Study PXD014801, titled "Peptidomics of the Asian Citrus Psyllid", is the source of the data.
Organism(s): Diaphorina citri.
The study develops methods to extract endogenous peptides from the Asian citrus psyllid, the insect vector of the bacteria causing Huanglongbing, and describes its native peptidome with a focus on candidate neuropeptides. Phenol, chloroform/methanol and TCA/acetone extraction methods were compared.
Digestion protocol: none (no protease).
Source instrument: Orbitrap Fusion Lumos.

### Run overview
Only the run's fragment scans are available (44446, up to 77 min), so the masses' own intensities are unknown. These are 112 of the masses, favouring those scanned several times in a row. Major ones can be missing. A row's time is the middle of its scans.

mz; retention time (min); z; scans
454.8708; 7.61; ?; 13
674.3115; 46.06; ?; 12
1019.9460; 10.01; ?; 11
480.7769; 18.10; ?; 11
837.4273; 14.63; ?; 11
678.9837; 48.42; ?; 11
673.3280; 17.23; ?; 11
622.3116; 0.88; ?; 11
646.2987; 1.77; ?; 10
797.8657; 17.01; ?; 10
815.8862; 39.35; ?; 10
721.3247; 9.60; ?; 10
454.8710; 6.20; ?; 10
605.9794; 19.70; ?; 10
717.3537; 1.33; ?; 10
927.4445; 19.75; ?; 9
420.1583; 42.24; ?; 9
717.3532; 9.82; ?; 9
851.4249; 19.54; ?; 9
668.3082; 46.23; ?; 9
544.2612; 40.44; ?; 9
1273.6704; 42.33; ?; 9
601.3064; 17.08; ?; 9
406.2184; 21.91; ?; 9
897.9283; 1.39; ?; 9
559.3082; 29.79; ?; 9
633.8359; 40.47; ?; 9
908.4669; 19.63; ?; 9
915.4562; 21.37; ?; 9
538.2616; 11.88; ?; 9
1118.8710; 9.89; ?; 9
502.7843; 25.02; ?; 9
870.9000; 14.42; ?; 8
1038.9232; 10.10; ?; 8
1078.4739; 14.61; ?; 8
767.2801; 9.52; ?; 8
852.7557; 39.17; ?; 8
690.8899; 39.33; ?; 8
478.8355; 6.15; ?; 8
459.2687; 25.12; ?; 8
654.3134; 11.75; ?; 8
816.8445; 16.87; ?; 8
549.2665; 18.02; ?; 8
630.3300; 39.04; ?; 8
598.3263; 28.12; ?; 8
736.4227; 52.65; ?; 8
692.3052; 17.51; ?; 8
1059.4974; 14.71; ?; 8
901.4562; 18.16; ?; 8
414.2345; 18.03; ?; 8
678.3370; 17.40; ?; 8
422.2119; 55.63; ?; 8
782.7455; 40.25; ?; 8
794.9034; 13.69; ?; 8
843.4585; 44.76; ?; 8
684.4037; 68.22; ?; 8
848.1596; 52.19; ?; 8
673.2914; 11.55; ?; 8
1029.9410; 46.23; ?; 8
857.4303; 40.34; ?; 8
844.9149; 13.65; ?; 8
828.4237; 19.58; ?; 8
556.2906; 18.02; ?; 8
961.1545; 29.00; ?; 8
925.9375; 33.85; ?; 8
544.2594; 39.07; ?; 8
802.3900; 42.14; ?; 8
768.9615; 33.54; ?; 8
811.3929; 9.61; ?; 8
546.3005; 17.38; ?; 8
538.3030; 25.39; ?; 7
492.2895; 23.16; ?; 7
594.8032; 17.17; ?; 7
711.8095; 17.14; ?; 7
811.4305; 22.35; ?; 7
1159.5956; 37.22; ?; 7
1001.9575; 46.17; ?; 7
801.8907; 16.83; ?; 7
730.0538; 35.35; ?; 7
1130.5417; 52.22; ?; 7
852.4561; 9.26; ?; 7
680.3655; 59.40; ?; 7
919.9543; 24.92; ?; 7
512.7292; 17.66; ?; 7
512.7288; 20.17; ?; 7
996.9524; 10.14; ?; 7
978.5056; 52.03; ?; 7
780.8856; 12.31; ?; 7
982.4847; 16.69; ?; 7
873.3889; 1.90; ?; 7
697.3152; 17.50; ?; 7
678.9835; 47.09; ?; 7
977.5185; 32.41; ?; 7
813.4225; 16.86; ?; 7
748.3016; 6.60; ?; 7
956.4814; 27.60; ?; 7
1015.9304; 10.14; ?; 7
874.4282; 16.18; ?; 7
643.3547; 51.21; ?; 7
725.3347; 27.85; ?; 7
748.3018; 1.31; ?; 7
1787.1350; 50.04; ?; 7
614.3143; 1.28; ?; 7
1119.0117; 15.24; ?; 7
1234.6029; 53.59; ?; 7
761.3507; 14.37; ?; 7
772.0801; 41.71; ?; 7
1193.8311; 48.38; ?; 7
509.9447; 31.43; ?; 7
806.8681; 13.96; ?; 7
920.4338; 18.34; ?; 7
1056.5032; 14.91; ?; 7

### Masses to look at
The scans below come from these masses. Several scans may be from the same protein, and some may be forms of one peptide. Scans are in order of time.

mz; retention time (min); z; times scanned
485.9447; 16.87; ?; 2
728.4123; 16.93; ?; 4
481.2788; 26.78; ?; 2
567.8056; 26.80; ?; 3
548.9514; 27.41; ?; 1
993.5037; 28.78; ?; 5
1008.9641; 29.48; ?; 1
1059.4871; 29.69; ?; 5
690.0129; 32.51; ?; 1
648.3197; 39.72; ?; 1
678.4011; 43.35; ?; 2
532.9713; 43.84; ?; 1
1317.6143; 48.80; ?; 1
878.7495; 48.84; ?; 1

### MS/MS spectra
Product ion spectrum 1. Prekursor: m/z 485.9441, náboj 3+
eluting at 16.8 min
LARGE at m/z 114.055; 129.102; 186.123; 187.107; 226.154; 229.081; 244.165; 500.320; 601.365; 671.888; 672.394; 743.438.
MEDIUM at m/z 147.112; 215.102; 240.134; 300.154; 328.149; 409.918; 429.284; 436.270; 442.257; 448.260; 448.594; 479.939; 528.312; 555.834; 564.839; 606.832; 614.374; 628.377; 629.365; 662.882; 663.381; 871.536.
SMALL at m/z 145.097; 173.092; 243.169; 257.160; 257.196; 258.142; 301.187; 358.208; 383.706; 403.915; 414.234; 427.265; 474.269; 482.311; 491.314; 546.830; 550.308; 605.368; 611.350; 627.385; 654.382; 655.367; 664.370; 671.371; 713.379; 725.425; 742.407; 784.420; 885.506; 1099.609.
Ranked matches:
1. [+42.0106]-ADVEKKAATAGKPK | confident, 99%
Fragment matches: 114.055 b1 | 129.102 y1-H2O | 145.097 internal-AT-CO | 147.112 y1 | 173.092 internal-AT | 186.123 internal-GK | 187.107 internal-DV-CO | 215.102 internal-DV | 226.154 y2-H2O | 229.081 b2 | 240.134 internal-EK-H2O | 244.165 y2 | 257.160 internal-AGK | 257.196 internal-KK | 258.142 internal-EK | 300.154 a3 | 301.187 y6²⁺ | 328.149 b3 | 358.208 internal-TAGK | 383.706 b7-H2O²⁺ | 409.918 y12³⁺ | 427.265 y9-H2O²⁺ | 429.284 y4 | 436.270 y9²⁺ | 448.260 y13³⁺ | 448.594 y13³⁺ iso1 | 479.939 precursor-H2O³⁺ | 491.314 y10-H2O²⁺ | 500.320 y5 | 555.834 y11-H2O²⁺ | 564.839 y11²⁺ | 601.365 y6 | 605.368 y12-H2O²⁺ | 606.832 b12²⁺ | 614.374 y12²⁺ | 662.882 y13-H2O²⁺ | 663.381 y13-H2O²⁺ iso1 | 671.888 y13²⁺ | 672.394 y13²⁺ iso1 | 713.379 b6 | 725.425 y8-H2O | 743.438 y8 | 784.420 b7 | 871.536 y9

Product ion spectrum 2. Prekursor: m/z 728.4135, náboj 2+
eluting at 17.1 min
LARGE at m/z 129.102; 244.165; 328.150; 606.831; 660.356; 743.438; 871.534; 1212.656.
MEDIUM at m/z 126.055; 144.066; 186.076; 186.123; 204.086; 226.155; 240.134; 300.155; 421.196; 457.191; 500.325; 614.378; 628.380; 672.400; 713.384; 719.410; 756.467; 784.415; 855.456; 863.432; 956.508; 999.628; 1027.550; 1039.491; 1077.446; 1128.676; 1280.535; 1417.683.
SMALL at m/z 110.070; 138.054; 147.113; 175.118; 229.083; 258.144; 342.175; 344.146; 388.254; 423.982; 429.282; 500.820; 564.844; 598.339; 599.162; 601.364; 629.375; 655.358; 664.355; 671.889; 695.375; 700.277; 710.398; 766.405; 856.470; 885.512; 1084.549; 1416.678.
The same neutral mass as scan 1, in a different charge state and at about the same time. The peaks in common include scan 1's y4, y5, y6, y8, y9, y11²⁺, y12²⁺ and y13²⁺.
Ranked matches:
1. [+42.0106]-ADVEKKAATAGKPK | confident, 99%
Fragment matches: 129.102 y1-H2O | 147.113 y1 | 186.123 internal-GK | 226.155 y2-H2O | 229.083 b2 | 240.134 internal-EK-H2O | 244.165 y2 | 258.144 internal-EK | 300.155 a3 | 328.150 b3 | 344.146 internal-DVE | 429.282 y4 | 457.191 b4 | 500.325 y5 | 564.844 y11²⁺ | 601.364 y6 | 606.831 b12²⁺ | 614.378 y12²⁺ | 655.358 b13²⁺ | 671.889 y13²⁺ | 672.400 y7 | 695.375 b6-H2O | 713.384 b6 | 719.410 precursor-H2O²⁺ | 743.438 y8 | 766.405 b7-H2O | 784.415 b7 | 855.456 b8 | 871.534 y9 | 956.508 b9 | 999.628 y10 | 1027.550 b10 | 1084.549 b11 | 1128.676 y11 | 1212.656 b12

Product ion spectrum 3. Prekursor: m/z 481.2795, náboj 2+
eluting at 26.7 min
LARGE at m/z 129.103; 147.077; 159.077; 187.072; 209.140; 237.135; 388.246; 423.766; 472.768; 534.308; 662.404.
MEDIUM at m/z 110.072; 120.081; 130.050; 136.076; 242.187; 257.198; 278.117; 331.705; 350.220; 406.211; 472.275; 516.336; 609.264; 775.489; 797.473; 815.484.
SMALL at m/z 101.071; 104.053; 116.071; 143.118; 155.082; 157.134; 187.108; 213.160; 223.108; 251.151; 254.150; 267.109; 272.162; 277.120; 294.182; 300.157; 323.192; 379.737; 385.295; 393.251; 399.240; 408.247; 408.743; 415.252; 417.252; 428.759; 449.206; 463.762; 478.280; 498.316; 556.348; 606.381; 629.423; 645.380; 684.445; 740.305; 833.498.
Ranked matches:
1. DAIKKKMQ | confident, 98%
Fragment matches: 101.071 imm Q | 104.053 imm M | 130.050 y1-NH3 | 147.077 y1 | 159.077 a2 | 187.072 b2 | 242.187 internal-IK | 257.198 internal-KK | 272.162 a3 | 278.117 y2 | 300.157 b3 | 323.192 y5-NH3²⁺ | 331.705 y5²⁺ | 379.737 y6-NH3²⁺ | 385.295 internal-KKK | 388.246 y6²⁺ | 399.240 b7-H2O²⁺ | 406.211 y3 | 408.247 b7²⁺ | 415.252 y7-NH3²⁺ | 423.766 y7²⁺ | 472.275 precursor-H2O²⁺ | 472.768 precursor-NH3²⁺ | 516.336 internal-KKKM | 534.308 y4 | 556.348 b5 | 645.380 y5-NH3 | 662.404 y5 | 684.445 b6 | 775.489 y6 | 797.473 b7-H2O | 815.484 b7

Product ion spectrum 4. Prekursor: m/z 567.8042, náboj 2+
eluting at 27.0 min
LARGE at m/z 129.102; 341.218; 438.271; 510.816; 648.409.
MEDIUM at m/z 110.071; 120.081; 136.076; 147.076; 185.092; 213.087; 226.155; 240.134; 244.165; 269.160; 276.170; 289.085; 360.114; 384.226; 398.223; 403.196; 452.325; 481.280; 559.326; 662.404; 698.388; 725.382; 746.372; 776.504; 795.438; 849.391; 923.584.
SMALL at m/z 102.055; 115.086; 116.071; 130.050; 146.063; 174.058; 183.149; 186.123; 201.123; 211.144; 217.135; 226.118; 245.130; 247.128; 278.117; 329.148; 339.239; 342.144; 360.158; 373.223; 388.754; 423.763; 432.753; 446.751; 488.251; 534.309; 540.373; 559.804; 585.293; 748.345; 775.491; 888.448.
Against scan 3, the neutral mass is about 173.05 Da heavier. Recurring here: scan 3's y1, y2, y4, y5, y6 and y7²⁺.
Ranked matches:
1. [+42.0106]-MDAIKKKMQ | fairly confident, 90%
Fragment matches: 130.050 y1-NH3 | 146.063 a1 | 147.076 y1 | 174.058 b1 | 278.117 y2 | 289.085 b2 | 423.763 y7²⁺ | 481.280 y8²⁺ | 534.309 y4 | 662.404 y5 | 775.491 y6

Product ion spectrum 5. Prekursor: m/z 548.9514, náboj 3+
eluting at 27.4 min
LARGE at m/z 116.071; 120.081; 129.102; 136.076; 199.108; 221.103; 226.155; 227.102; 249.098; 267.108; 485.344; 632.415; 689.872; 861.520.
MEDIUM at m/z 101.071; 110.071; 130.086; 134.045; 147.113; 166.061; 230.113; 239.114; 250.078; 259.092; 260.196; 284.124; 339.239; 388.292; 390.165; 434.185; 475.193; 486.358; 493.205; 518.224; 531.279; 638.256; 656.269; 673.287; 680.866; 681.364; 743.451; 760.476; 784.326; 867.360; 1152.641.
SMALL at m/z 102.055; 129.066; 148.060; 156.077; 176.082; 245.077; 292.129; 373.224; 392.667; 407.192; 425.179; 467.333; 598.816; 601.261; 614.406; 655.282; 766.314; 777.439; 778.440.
Ranked matches:
1. EHPEYQTQFPKLK | confident, 99%
Fragment matches: 101.071 imm Q | 102.055 a1 | 110.071 imm H | 120.081 imm F | 129.102 y1-H2O | 130.086 y1-NH3 | 136.076 imm Y | 147.113 y1 | 199.108 internal-PE-CO | 226.155 internal-PK | 227.102 internal-PE | 230.113 internal-QT | 239.114 a2 | 249.098 b2-H2O | 260.196 y2 | 267.108 b2 | 292.129 internal-YQ | 339.239 internal-PKL | 373.224 internal-FPK | 388.292 y3 | 390.165 internal-PEY | 392.667 b6²⁺ | 434.185 b7-H2O²⁺ | 467.333 y4-H2O | 475.193 b4-H2O | 485.344 y4 | 493.205 b4 | 518.224 internal-PEYQ | 632.415 y5 | 638.256 b5-H2O | 656.269 b5 | 680.866 y11-H2O²⁺ | 681.364 y11-NH3²⁺ | 689.872 y11²⁺ | 743.451 y6-NH3 | 760.476 y6 | 766.314 b6-H2O | 784.326 b6 | 861.520 y7 | 867.360 b7-H2O | 1152.641 y9

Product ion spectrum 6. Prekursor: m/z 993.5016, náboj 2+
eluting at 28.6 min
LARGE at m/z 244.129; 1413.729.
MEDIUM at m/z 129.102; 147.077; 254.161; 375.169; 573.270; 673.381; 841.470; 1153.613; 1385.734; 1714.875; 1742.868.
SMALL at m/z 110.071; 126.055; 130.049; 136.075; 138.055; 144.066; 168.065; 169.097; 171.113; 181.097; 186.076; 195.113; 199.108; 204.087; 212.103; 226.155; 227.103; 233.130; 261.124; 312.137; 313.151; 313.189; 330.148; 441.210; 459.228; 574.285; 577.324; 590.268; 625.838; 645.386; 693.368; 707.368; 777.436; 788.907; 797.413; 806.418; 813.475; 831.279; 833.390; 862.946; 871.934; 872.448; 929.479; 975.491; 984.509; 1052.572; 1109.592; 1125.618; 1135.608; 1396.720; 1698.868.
Ranked matches:
1. RPPPPQPAPNTPYPTMPQ | confident, 99%
Fragment matches: 130.049 y1-NH3 | 136.075 imm Y | 147.077 y1 | 169.097 internal-PA | 171.113 internal-TP-CO | 181.097 internal-TP-H2O | 195.113 internal-PP | 199.108 internal-TP | 212.103 internal-PN | 227.103 y2-NH3 | 233.130 internal-PY-CO | 244.129 y2 | 254.161 b2 | 261.124 internal-PY | 312.137 internal-PTM-H2O | 313.151 internal-PNT | 330.148 internal-PTM | 375.169 y3 | 459.228 internal-TPYP | 573.270 y5 | 590.268 internal-PYPTM | 625.838 b12²⁺ | 645.386 a6 | 673.381 b6 | 707.368 b13²⁺ | 797.413 b15-H2O²⁺ | 806.418 b15²⁺ | 813.475 a8 | 833.390 y7 | 841.470 b8 | 871.934 b16²⁺ | 1052.572 b10 | 1125.618 a11 | 1135.608 b11-H2O | 1153.613 b11 | 1385.734 a13 | 1413.729 b13 | 1714.875 a16 | 1742.868 b16

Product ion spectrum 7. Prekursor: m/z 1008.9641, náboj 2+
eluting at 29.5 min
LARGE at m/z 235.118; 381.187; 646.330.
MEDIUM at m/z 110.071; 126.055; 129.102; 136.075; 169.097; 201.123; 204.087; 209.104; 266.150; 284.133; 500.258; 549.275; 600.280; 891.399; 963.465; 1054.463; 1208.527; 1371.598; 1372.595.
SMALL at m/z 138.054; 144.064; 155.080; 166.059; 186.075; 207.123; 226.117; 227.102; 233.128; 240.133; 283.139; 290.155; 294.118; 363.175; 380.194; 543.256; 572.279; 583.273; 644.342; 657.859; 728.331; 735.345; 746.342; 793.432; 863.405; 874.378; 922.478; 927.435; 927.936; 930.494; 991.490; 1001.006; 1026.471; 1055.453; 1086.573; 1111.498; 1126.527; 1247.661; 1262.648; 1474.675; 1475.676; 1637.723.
Ranked matches:
1. YPGPQGYQYPGYPPAPHQ | confident, 99%
Fragment matches: 110.071 imm H | 136.075 imm Y | 155.080 internal-PG | 169.097 internal-PA | 207.123 internal-PH-CO | 226.117 internal-PQ | 233.128 a2 | 235.118 internal-PH | 266.150 internal-PPA | 283.139 internal-GPQ | 284.133 y2 | 363.175 y3-H2O | 380.194 internal-PGPQ | 381.187 y3 | 500.258 internal-PPAPH | 543.256 b5 | 549.275 y5 | 572.279 a6 | 600.280 b6 | 646.330 y6 | 863.405 a8 | 874.378 b8-NH3 | 891.399 b8 | 927.435 y17²⁺ | 927.936 y17²⁺ iso1 | 963.465 y9 | 1026.471 a9 | 1054.463 b9 | 1126.527 y10 | 1208.527 b11 | 1371.598 b12 | 1372.595 b12 iso1 | 1474.675 y13 | 1475.676 y13 iso1

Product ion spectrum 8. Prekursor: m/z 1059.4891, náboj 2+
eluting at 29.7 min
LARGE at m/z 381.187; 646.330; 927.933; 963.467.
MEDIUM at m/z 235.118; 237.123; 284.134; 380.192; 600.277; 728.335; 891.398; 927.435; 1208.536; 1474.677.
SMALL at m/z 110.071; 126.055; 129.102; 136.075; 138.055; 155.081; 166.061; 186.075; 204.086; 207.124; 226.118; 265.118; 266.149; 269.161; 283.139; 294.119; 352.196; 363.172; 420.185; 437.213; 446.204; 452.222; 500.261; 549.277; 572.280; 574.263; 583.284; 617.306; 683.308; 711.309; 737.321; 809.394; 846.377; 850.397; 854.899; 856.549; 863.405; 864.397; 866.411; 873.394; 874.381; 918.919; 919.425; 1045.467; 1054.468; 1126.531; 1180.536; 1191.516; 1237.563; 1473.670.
Relative to scan 7, this peptide measures about 101.05 Da heavier. Recurring here: that scan's y2, y3, y5, y6, y9, y10, y13 and y17²⁺.
Ranked matches:
1. TYPGPQGYQYPGYPPAPHQ | confident, 99%
Fragment matches: 110.071 imm H | 136.075 imm Y | 155.081 internal-PG | 207.124 internal-PH-CO | 226.118 internal-PQ | 235.118 internal-PH | 237.123 a2 | 265.118 b2 | 266.149 internal-PPA | 283.139 internal-GPQ | 284.134 y2 | 380.192 internal-PGPQ | 381.187 y3 | 437.213 internal-PGPQG | 446.204 internal-PQGY | 452.222 y4 | 500.261 internal-PPAPH | 549.277 y5 | 574.263 internal-PQGYQ | 583.284 internal-PGYPPA | 600.277 internal-PGPQGY | 646.330 y6 | 683.308 b7-H2O | 737.321 internal-PQGYQY | 809.394 y7 | 846.377 b8-H2O | 850.397 y15²⁺ | 864.397 b8 | 866.411 y8 | 918.919 y17-NH3²⁺ | 919.425 y17-NH3²⁺ iso1 | 927.435 y17²⁺ | 927.933 y17²⁺ iso1 | 963.467 y9 | 1126.531 y10 | 1237.563 y11-NH3 | 1474.677 y13

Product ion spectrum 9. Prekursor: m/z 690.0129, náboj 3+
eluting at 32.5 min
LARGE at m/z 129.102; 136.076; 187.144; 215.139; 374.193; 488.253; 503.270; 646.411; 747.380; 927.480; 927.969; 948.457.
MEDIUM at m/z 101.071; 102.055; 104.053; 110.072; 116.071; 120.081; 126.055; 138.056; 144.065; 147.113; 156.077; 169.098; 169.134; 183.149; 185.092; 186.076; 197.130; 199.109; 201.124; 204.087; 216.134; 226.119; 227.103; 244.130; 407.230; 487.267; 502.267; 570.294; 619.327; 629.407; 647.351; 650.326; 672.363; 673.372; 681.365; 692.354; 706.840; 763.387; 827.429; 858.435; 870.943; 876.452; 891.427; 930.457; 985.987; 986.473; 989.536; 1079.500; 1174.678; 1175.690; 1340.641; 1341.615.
Ranked matches:
1. SKYVVDPSLMGGSPYSRPQ | confident, 99%
Fragment matches: 101.071 imm Q | 104.053 imm M | 136.076 imm Y | 199.109 b2-NH3 | 216.134 b2 | 226.119 y2-H2O | 227.103 y2-NH3 | 244.130 y2 | 374.193 y6²⁺ | 487.267 y4 | 650.326 y5 | 692.354 b6 | 747.380 y6 | 858.435 b8-H2O | 876.452 b8 | 891.427 y8 | 930.457 y9-H2O | 948.457 y9 | 989.536 b9 | 1079.500 y10

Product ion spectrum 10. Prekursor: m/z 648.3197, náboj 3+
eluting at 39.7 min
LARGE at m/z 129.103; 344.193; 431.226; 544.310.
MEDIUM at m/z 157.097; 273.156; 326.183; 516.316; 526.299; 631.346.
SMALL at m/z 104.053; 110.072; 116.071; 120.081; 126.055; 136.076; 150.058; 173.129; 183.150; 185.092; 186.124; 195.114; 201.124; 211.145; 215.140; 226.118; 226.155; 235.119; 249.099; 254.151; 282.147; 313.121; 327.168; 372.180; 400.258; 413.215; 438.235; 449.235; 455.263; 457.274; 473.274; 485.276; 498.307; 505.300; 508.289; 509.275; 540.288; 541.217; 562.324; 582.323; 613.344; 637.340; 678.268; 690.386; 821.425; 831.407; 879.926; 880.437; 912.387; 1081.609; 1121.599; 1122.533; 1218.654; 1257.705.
Ranked matches:
1. SPPPPTLMPIPHHPMYM | confident, 98%
Fragment matches: 104.053 imm M | 110.072 imm H | 136.076 imm Y | 150.058 y1 | 157.097 a2 | 185.092 b2 | 254.151 a3 | 282.147 b3 | 313.121 y2 | 541.217 y4 | 678.268 y5 | 690.386 b7 | 821.425 b8 | 831.407 y14²⁺ | 879.926 y15²⁺ | 912.387 y7 | 1122.533 y9

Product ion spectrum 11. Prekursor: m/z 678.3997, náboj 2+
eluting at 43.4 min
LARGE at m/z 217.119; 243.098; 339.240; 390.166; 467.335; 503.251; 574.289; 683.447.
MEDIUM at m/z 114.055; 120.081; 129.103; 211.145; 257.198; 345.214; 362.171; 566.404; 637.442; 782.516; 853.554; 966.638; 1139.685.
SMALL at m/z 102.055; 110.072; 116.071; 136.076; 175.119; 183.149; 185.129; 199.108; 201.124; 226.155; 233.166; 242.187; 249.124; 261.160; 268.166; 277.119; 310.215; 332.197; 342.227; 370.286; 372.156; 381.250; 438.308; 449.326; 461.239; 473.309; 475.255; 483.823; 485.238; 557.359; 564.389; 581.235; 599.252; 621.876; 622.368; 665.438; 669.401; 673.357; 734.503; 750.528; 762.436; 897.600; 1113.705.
Ranked matches:
1. [+42.0106]-AEFLAVPLKKPT | confident, 99%
Fragment matches: 102.055 y1-H2O | 114.055 b1 | 120.081 imm F | 183.149 internal-PL-CO | 185.129 internal-LA | 199.108 y2-H2O | 211.145 internal-PL | 217.119 y2 | 226.155 internal-KP | 233.166 internal-FL-CO | 242.187 internal-LK | 243.098 b2 | 249.124 internal-EF-CO | 257.198 internal-KK | 261.160 internal-FL | 268.166 internal-AVP | 277.119 internal-EF | 310.215 internal-VPL | 332.197 internal-FLA | 339.240 internal-PLK | 342.227 y6²⁺ | 345.214 y3 | 362.171 a3 | 372.156 b3-H2O | 381.250 internal-LAVP | 390.166 b3 | 438.308 internal-VPLK | 461.239 internal-EFLA | 467.335 internal-PLKK | 473.309 y4 | 475.255 a4 | 483.823 y9²⁺ | 485.238 b4-H2O | 503.251 b4 | 557.359 y10²⁺ | 564.389 internal-PLKKP | 574.289 b5 | 621.876 y11²⁺ | 665.438 y6-H2O | 669.401 precursor-H2O²⁺ | 673.357 b6 | 683.447 y6 | 782.516 y7 | 853.554 y8 | 966.638 y9 | 1113.705 y10 | 1139.685 b10

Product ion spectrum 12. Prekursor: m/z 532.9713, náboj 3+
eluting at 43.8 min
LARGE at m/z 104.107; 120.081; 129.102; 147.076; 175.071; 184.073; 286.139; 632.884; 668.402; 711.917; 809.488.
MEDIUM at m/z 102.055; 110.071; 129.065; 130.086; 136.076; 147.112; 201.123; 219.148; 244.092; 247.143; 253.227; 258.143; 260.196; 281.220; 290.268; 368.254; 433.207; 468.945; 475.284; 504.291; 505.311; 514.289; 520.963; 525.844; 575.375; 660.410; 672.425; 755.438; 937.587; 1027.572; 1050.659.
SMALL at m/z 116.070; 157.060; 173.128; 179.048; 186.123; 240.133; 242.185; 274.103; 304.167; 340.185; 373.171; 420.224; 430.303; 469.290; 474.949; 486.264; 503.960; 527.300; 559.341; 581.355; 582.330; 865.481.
Ranked matches:
1. SSSADVLKHLEGLIK | confident, 99%
Fragment matches: 102.055 imm E | 110.071 imm H | 129.102 y1-H2O | 130.086 y1-NH3 | 147.076 a2 | 147.112 y1 | 157.060 b2-H2O | 175.071 b2 | 242.185 y2-H2O | 244.092 b3-H2O | 260.196 y2 | 274.103 internal-SAD | 286.139 internal-ADV | 373.171 internal-SADV | 430.303 y4 | 469.290 y8²⁺ | 474.949 y13³⁺ | 475.284 y13³⁺ iso1 | 503.960 y14³⁺ | 525.844 y9²⁺ | 527.300 precursor-NH3³⁺ | 559.341 y5 | 575.375 y10²⁺ | 632.884 y11²⁺ | 668.402 y12²⁺ | 672.425 y6 | 711.917 y13²⁺ | 755.438 y14²⁺ | 809.488 y7 | 937.587 y8 | 1050.659 y9

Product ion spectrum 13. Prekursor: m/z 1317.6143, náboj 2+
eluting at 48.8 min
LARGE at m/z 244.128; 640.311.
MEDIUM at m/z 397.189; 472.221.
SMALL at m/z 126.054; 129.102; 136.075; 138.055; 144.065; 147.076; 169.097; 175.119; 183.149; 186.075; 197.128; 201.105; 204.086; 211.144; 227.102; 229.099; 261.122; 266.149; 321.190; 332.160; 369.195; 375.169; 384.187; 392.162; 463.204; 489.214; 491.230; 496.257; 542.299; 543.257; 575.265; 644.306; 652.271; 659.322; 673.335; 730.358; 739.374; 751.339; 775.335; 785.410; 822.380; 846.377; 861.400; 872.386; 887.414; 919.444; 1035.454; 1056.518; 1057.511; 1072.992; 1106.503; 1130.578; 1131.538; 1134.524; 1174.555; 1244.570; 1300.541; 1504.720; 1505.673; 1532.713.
Ranked matches:
1. GMPLPYAMPSQAPYPMYVPAPMPQ | confident, 98%
Fragment matches: 136.075 imm Y | 147.076 y1 | 169.097 internal-AP | 183.149 internal-PL-CO | 197.128 internal-VP | 201.105 internal-MP-CO | 211.144 internal-PL | 227.102 y2-NH3 | 229.099 internal-MP | 244.128 y2 | 261.122 internal-PY | 266.149 internal-PAP | 332.160 internal-PYA | 375.169 y3 | 384.187 internal-PSQA | 392.162 internal-YPM | 397.189 internal-PAPM | 472.221 y4 | 489.214 internal-PYPM | 491.230 internal-PMYV | 496.257 b5 | 542.299 internal-PLPYA | 543.257 y5 | 640.311 y6 | 644.306 internal-PSQAPY | 659.322 b6 | 673.335 internal-PLPYAM | 730.358 b7 | 739.374 y7 | 861.400 b8 | 1244.570 b12

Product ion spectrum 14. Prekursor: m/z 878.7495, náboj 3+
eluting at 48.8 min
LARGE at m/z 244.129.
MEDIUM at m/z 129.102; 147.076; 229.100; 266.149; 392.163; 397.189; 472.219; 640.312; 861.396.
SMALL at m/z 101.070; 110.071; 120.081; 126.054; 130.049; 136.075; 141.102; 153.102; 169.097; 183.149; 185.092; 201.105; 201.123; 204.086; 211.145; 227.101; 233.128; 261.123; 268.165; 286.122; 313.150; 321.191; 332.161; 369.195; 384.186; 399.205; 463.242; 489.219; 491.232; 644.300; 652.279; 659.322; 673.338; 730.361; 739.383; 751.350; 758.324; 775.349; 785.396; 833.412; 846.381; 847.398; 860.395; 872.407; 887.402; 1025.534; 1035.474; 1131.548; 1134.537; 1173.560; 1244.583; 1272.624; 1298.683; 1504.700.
Same neutral mass as scan 13, at another charge and at about the same time. Shared peaks include that scan's b7, b8, b12, y1, y2, y4, y6 and y7.
Ranked matches:
1. GMPLPYAMPSQAPYPMYVPAPMPQ | confident, 99%
Fragment matches: 101.070 imm Q | 130.049 y1-NH3 | 136.075 imm Y | 141.102 internal-AP-CO | 147.076 y1 | 169.097 internal-AP | 183.149 internal-PL-CO | 185.092 internal-PS | 201.105 internal-MP-CO | 211.145 internal-PL | 227.101 y2-NH3 | 229.100 internal-MP | 233.128 internal-PY-CO | 244.129 y2 | 261.123 internal-PY | 266.149 internal-PAP | 268.165 internal-VPA | 286.122 b3 | 313.150 internal-PSQ | 332.161 internal-PYA | 384.186 internal-PSQA | 392.163 internal-YPM | 397.189 internal-PAPM | 399.205 b4 | 472.219 y4 | 489.219 internal-PYPM | 491.232 internal-PMYV | 640.312 y6 | 644.300 internal-PSQAPY | 652.279 internal-PYPMY | 659.322 b6 | 673.338 internal-PLPYAM | 730.361 b7 | 739.383 y7 | 751.350 internal-PYPMYV | 861.396 b8 | 1173.560 b11 | 1244.583 b12 | 1504.700 b14

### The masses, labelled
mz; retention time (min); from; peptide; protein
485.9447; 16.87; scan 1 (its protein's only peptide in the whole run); [+42.0106]-ADVEKKAATAGKPK; 60S ribosomal protein L7 (A0A3Q0IYW2) (rests on one peptide)
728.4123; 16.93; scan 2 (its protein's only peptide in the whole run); [+42.0106]-ADVEKKAATAGKPK; 60S ribosomal protein L7 (A0A3Q0IYW2) (rests on one peptide)
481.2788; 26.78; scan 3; DAIKKKMQ; Tropomyosin-1 isoform X1 (A0A1S4EA30)
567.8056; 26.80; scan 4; [+42.0106]-MDAIKKKMQ; Tropomyosin-1 isoform X1 (A0A1S4EA30)
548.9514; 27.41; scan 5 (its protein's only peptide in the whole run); EHPEYQTQFPKLK; Uncharacterized protein LOC108254074 (A0A1S4EQP7) (rests on one peptide)
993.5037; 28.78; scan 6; RPPPPQPAPNTPYPTMPQ; Programmed cell death 6-interacting protein (A0A3Q0IXC5)
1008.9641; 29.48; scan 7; YPGPQGYQYPGYPPAPHQ; Programmed cell death 6-interacting protein (A0A3Q0IXC5)
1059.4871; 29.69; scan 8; TYPGPQGYQYPGYPPAPHQ; Programmed cell death 6-interacting protein (A0A3Q0IXC5)
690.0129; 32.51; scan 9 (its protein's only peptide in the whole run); SKYVVDPSLMGGSPYSRPQ; Protein transport protein Sec31A (A0A3Q0JEC0) (rests on one peptide)
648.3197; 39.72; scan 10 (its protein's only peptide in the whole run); SPPPPTLMPIPHHPMYM; Uncharacterized protein LOC103518694 (A0A1S3DJ24) (rests on one peptide)
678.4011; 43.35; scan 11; [+42.0106]-AEFLAVPLKKPT; Programmed cell death 6-interacting protein (A0A3Q0IXC5)
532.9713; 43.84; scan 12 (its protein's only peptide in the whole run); SSSADVLKHLEGLIK; Transketolase-like protein 2 (A0A3Q0INT4) (rests on one peptide)
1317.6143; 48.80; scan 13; GMPLPYAMPSQAPYPMYVPAPMPQ; Programmed cell death 6-interacting protein (A0A3Q0IXC5)
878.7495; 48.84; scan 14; GMPLPYAMPSQAPYPMYVPAPMPQ; Programmed cell death 6-interacting protein (A0A3Q0IXC5)

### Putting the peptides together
- Scans 3 and 4: 2 peptides of Tropomyosin-1 isoform X1 (LOC103507752, A0A1S4EA30). These scans cover residues 1-9 of its 284 residues.
- Scans 6, 7, 8, 11, 13 and 14: 5 peptides of Programmed cell death 6-interacting protein (LOC103509123, A0A3Q0IXC5). These scans cover residues 2-13, 643-684 and 720-738 of its 738 residues.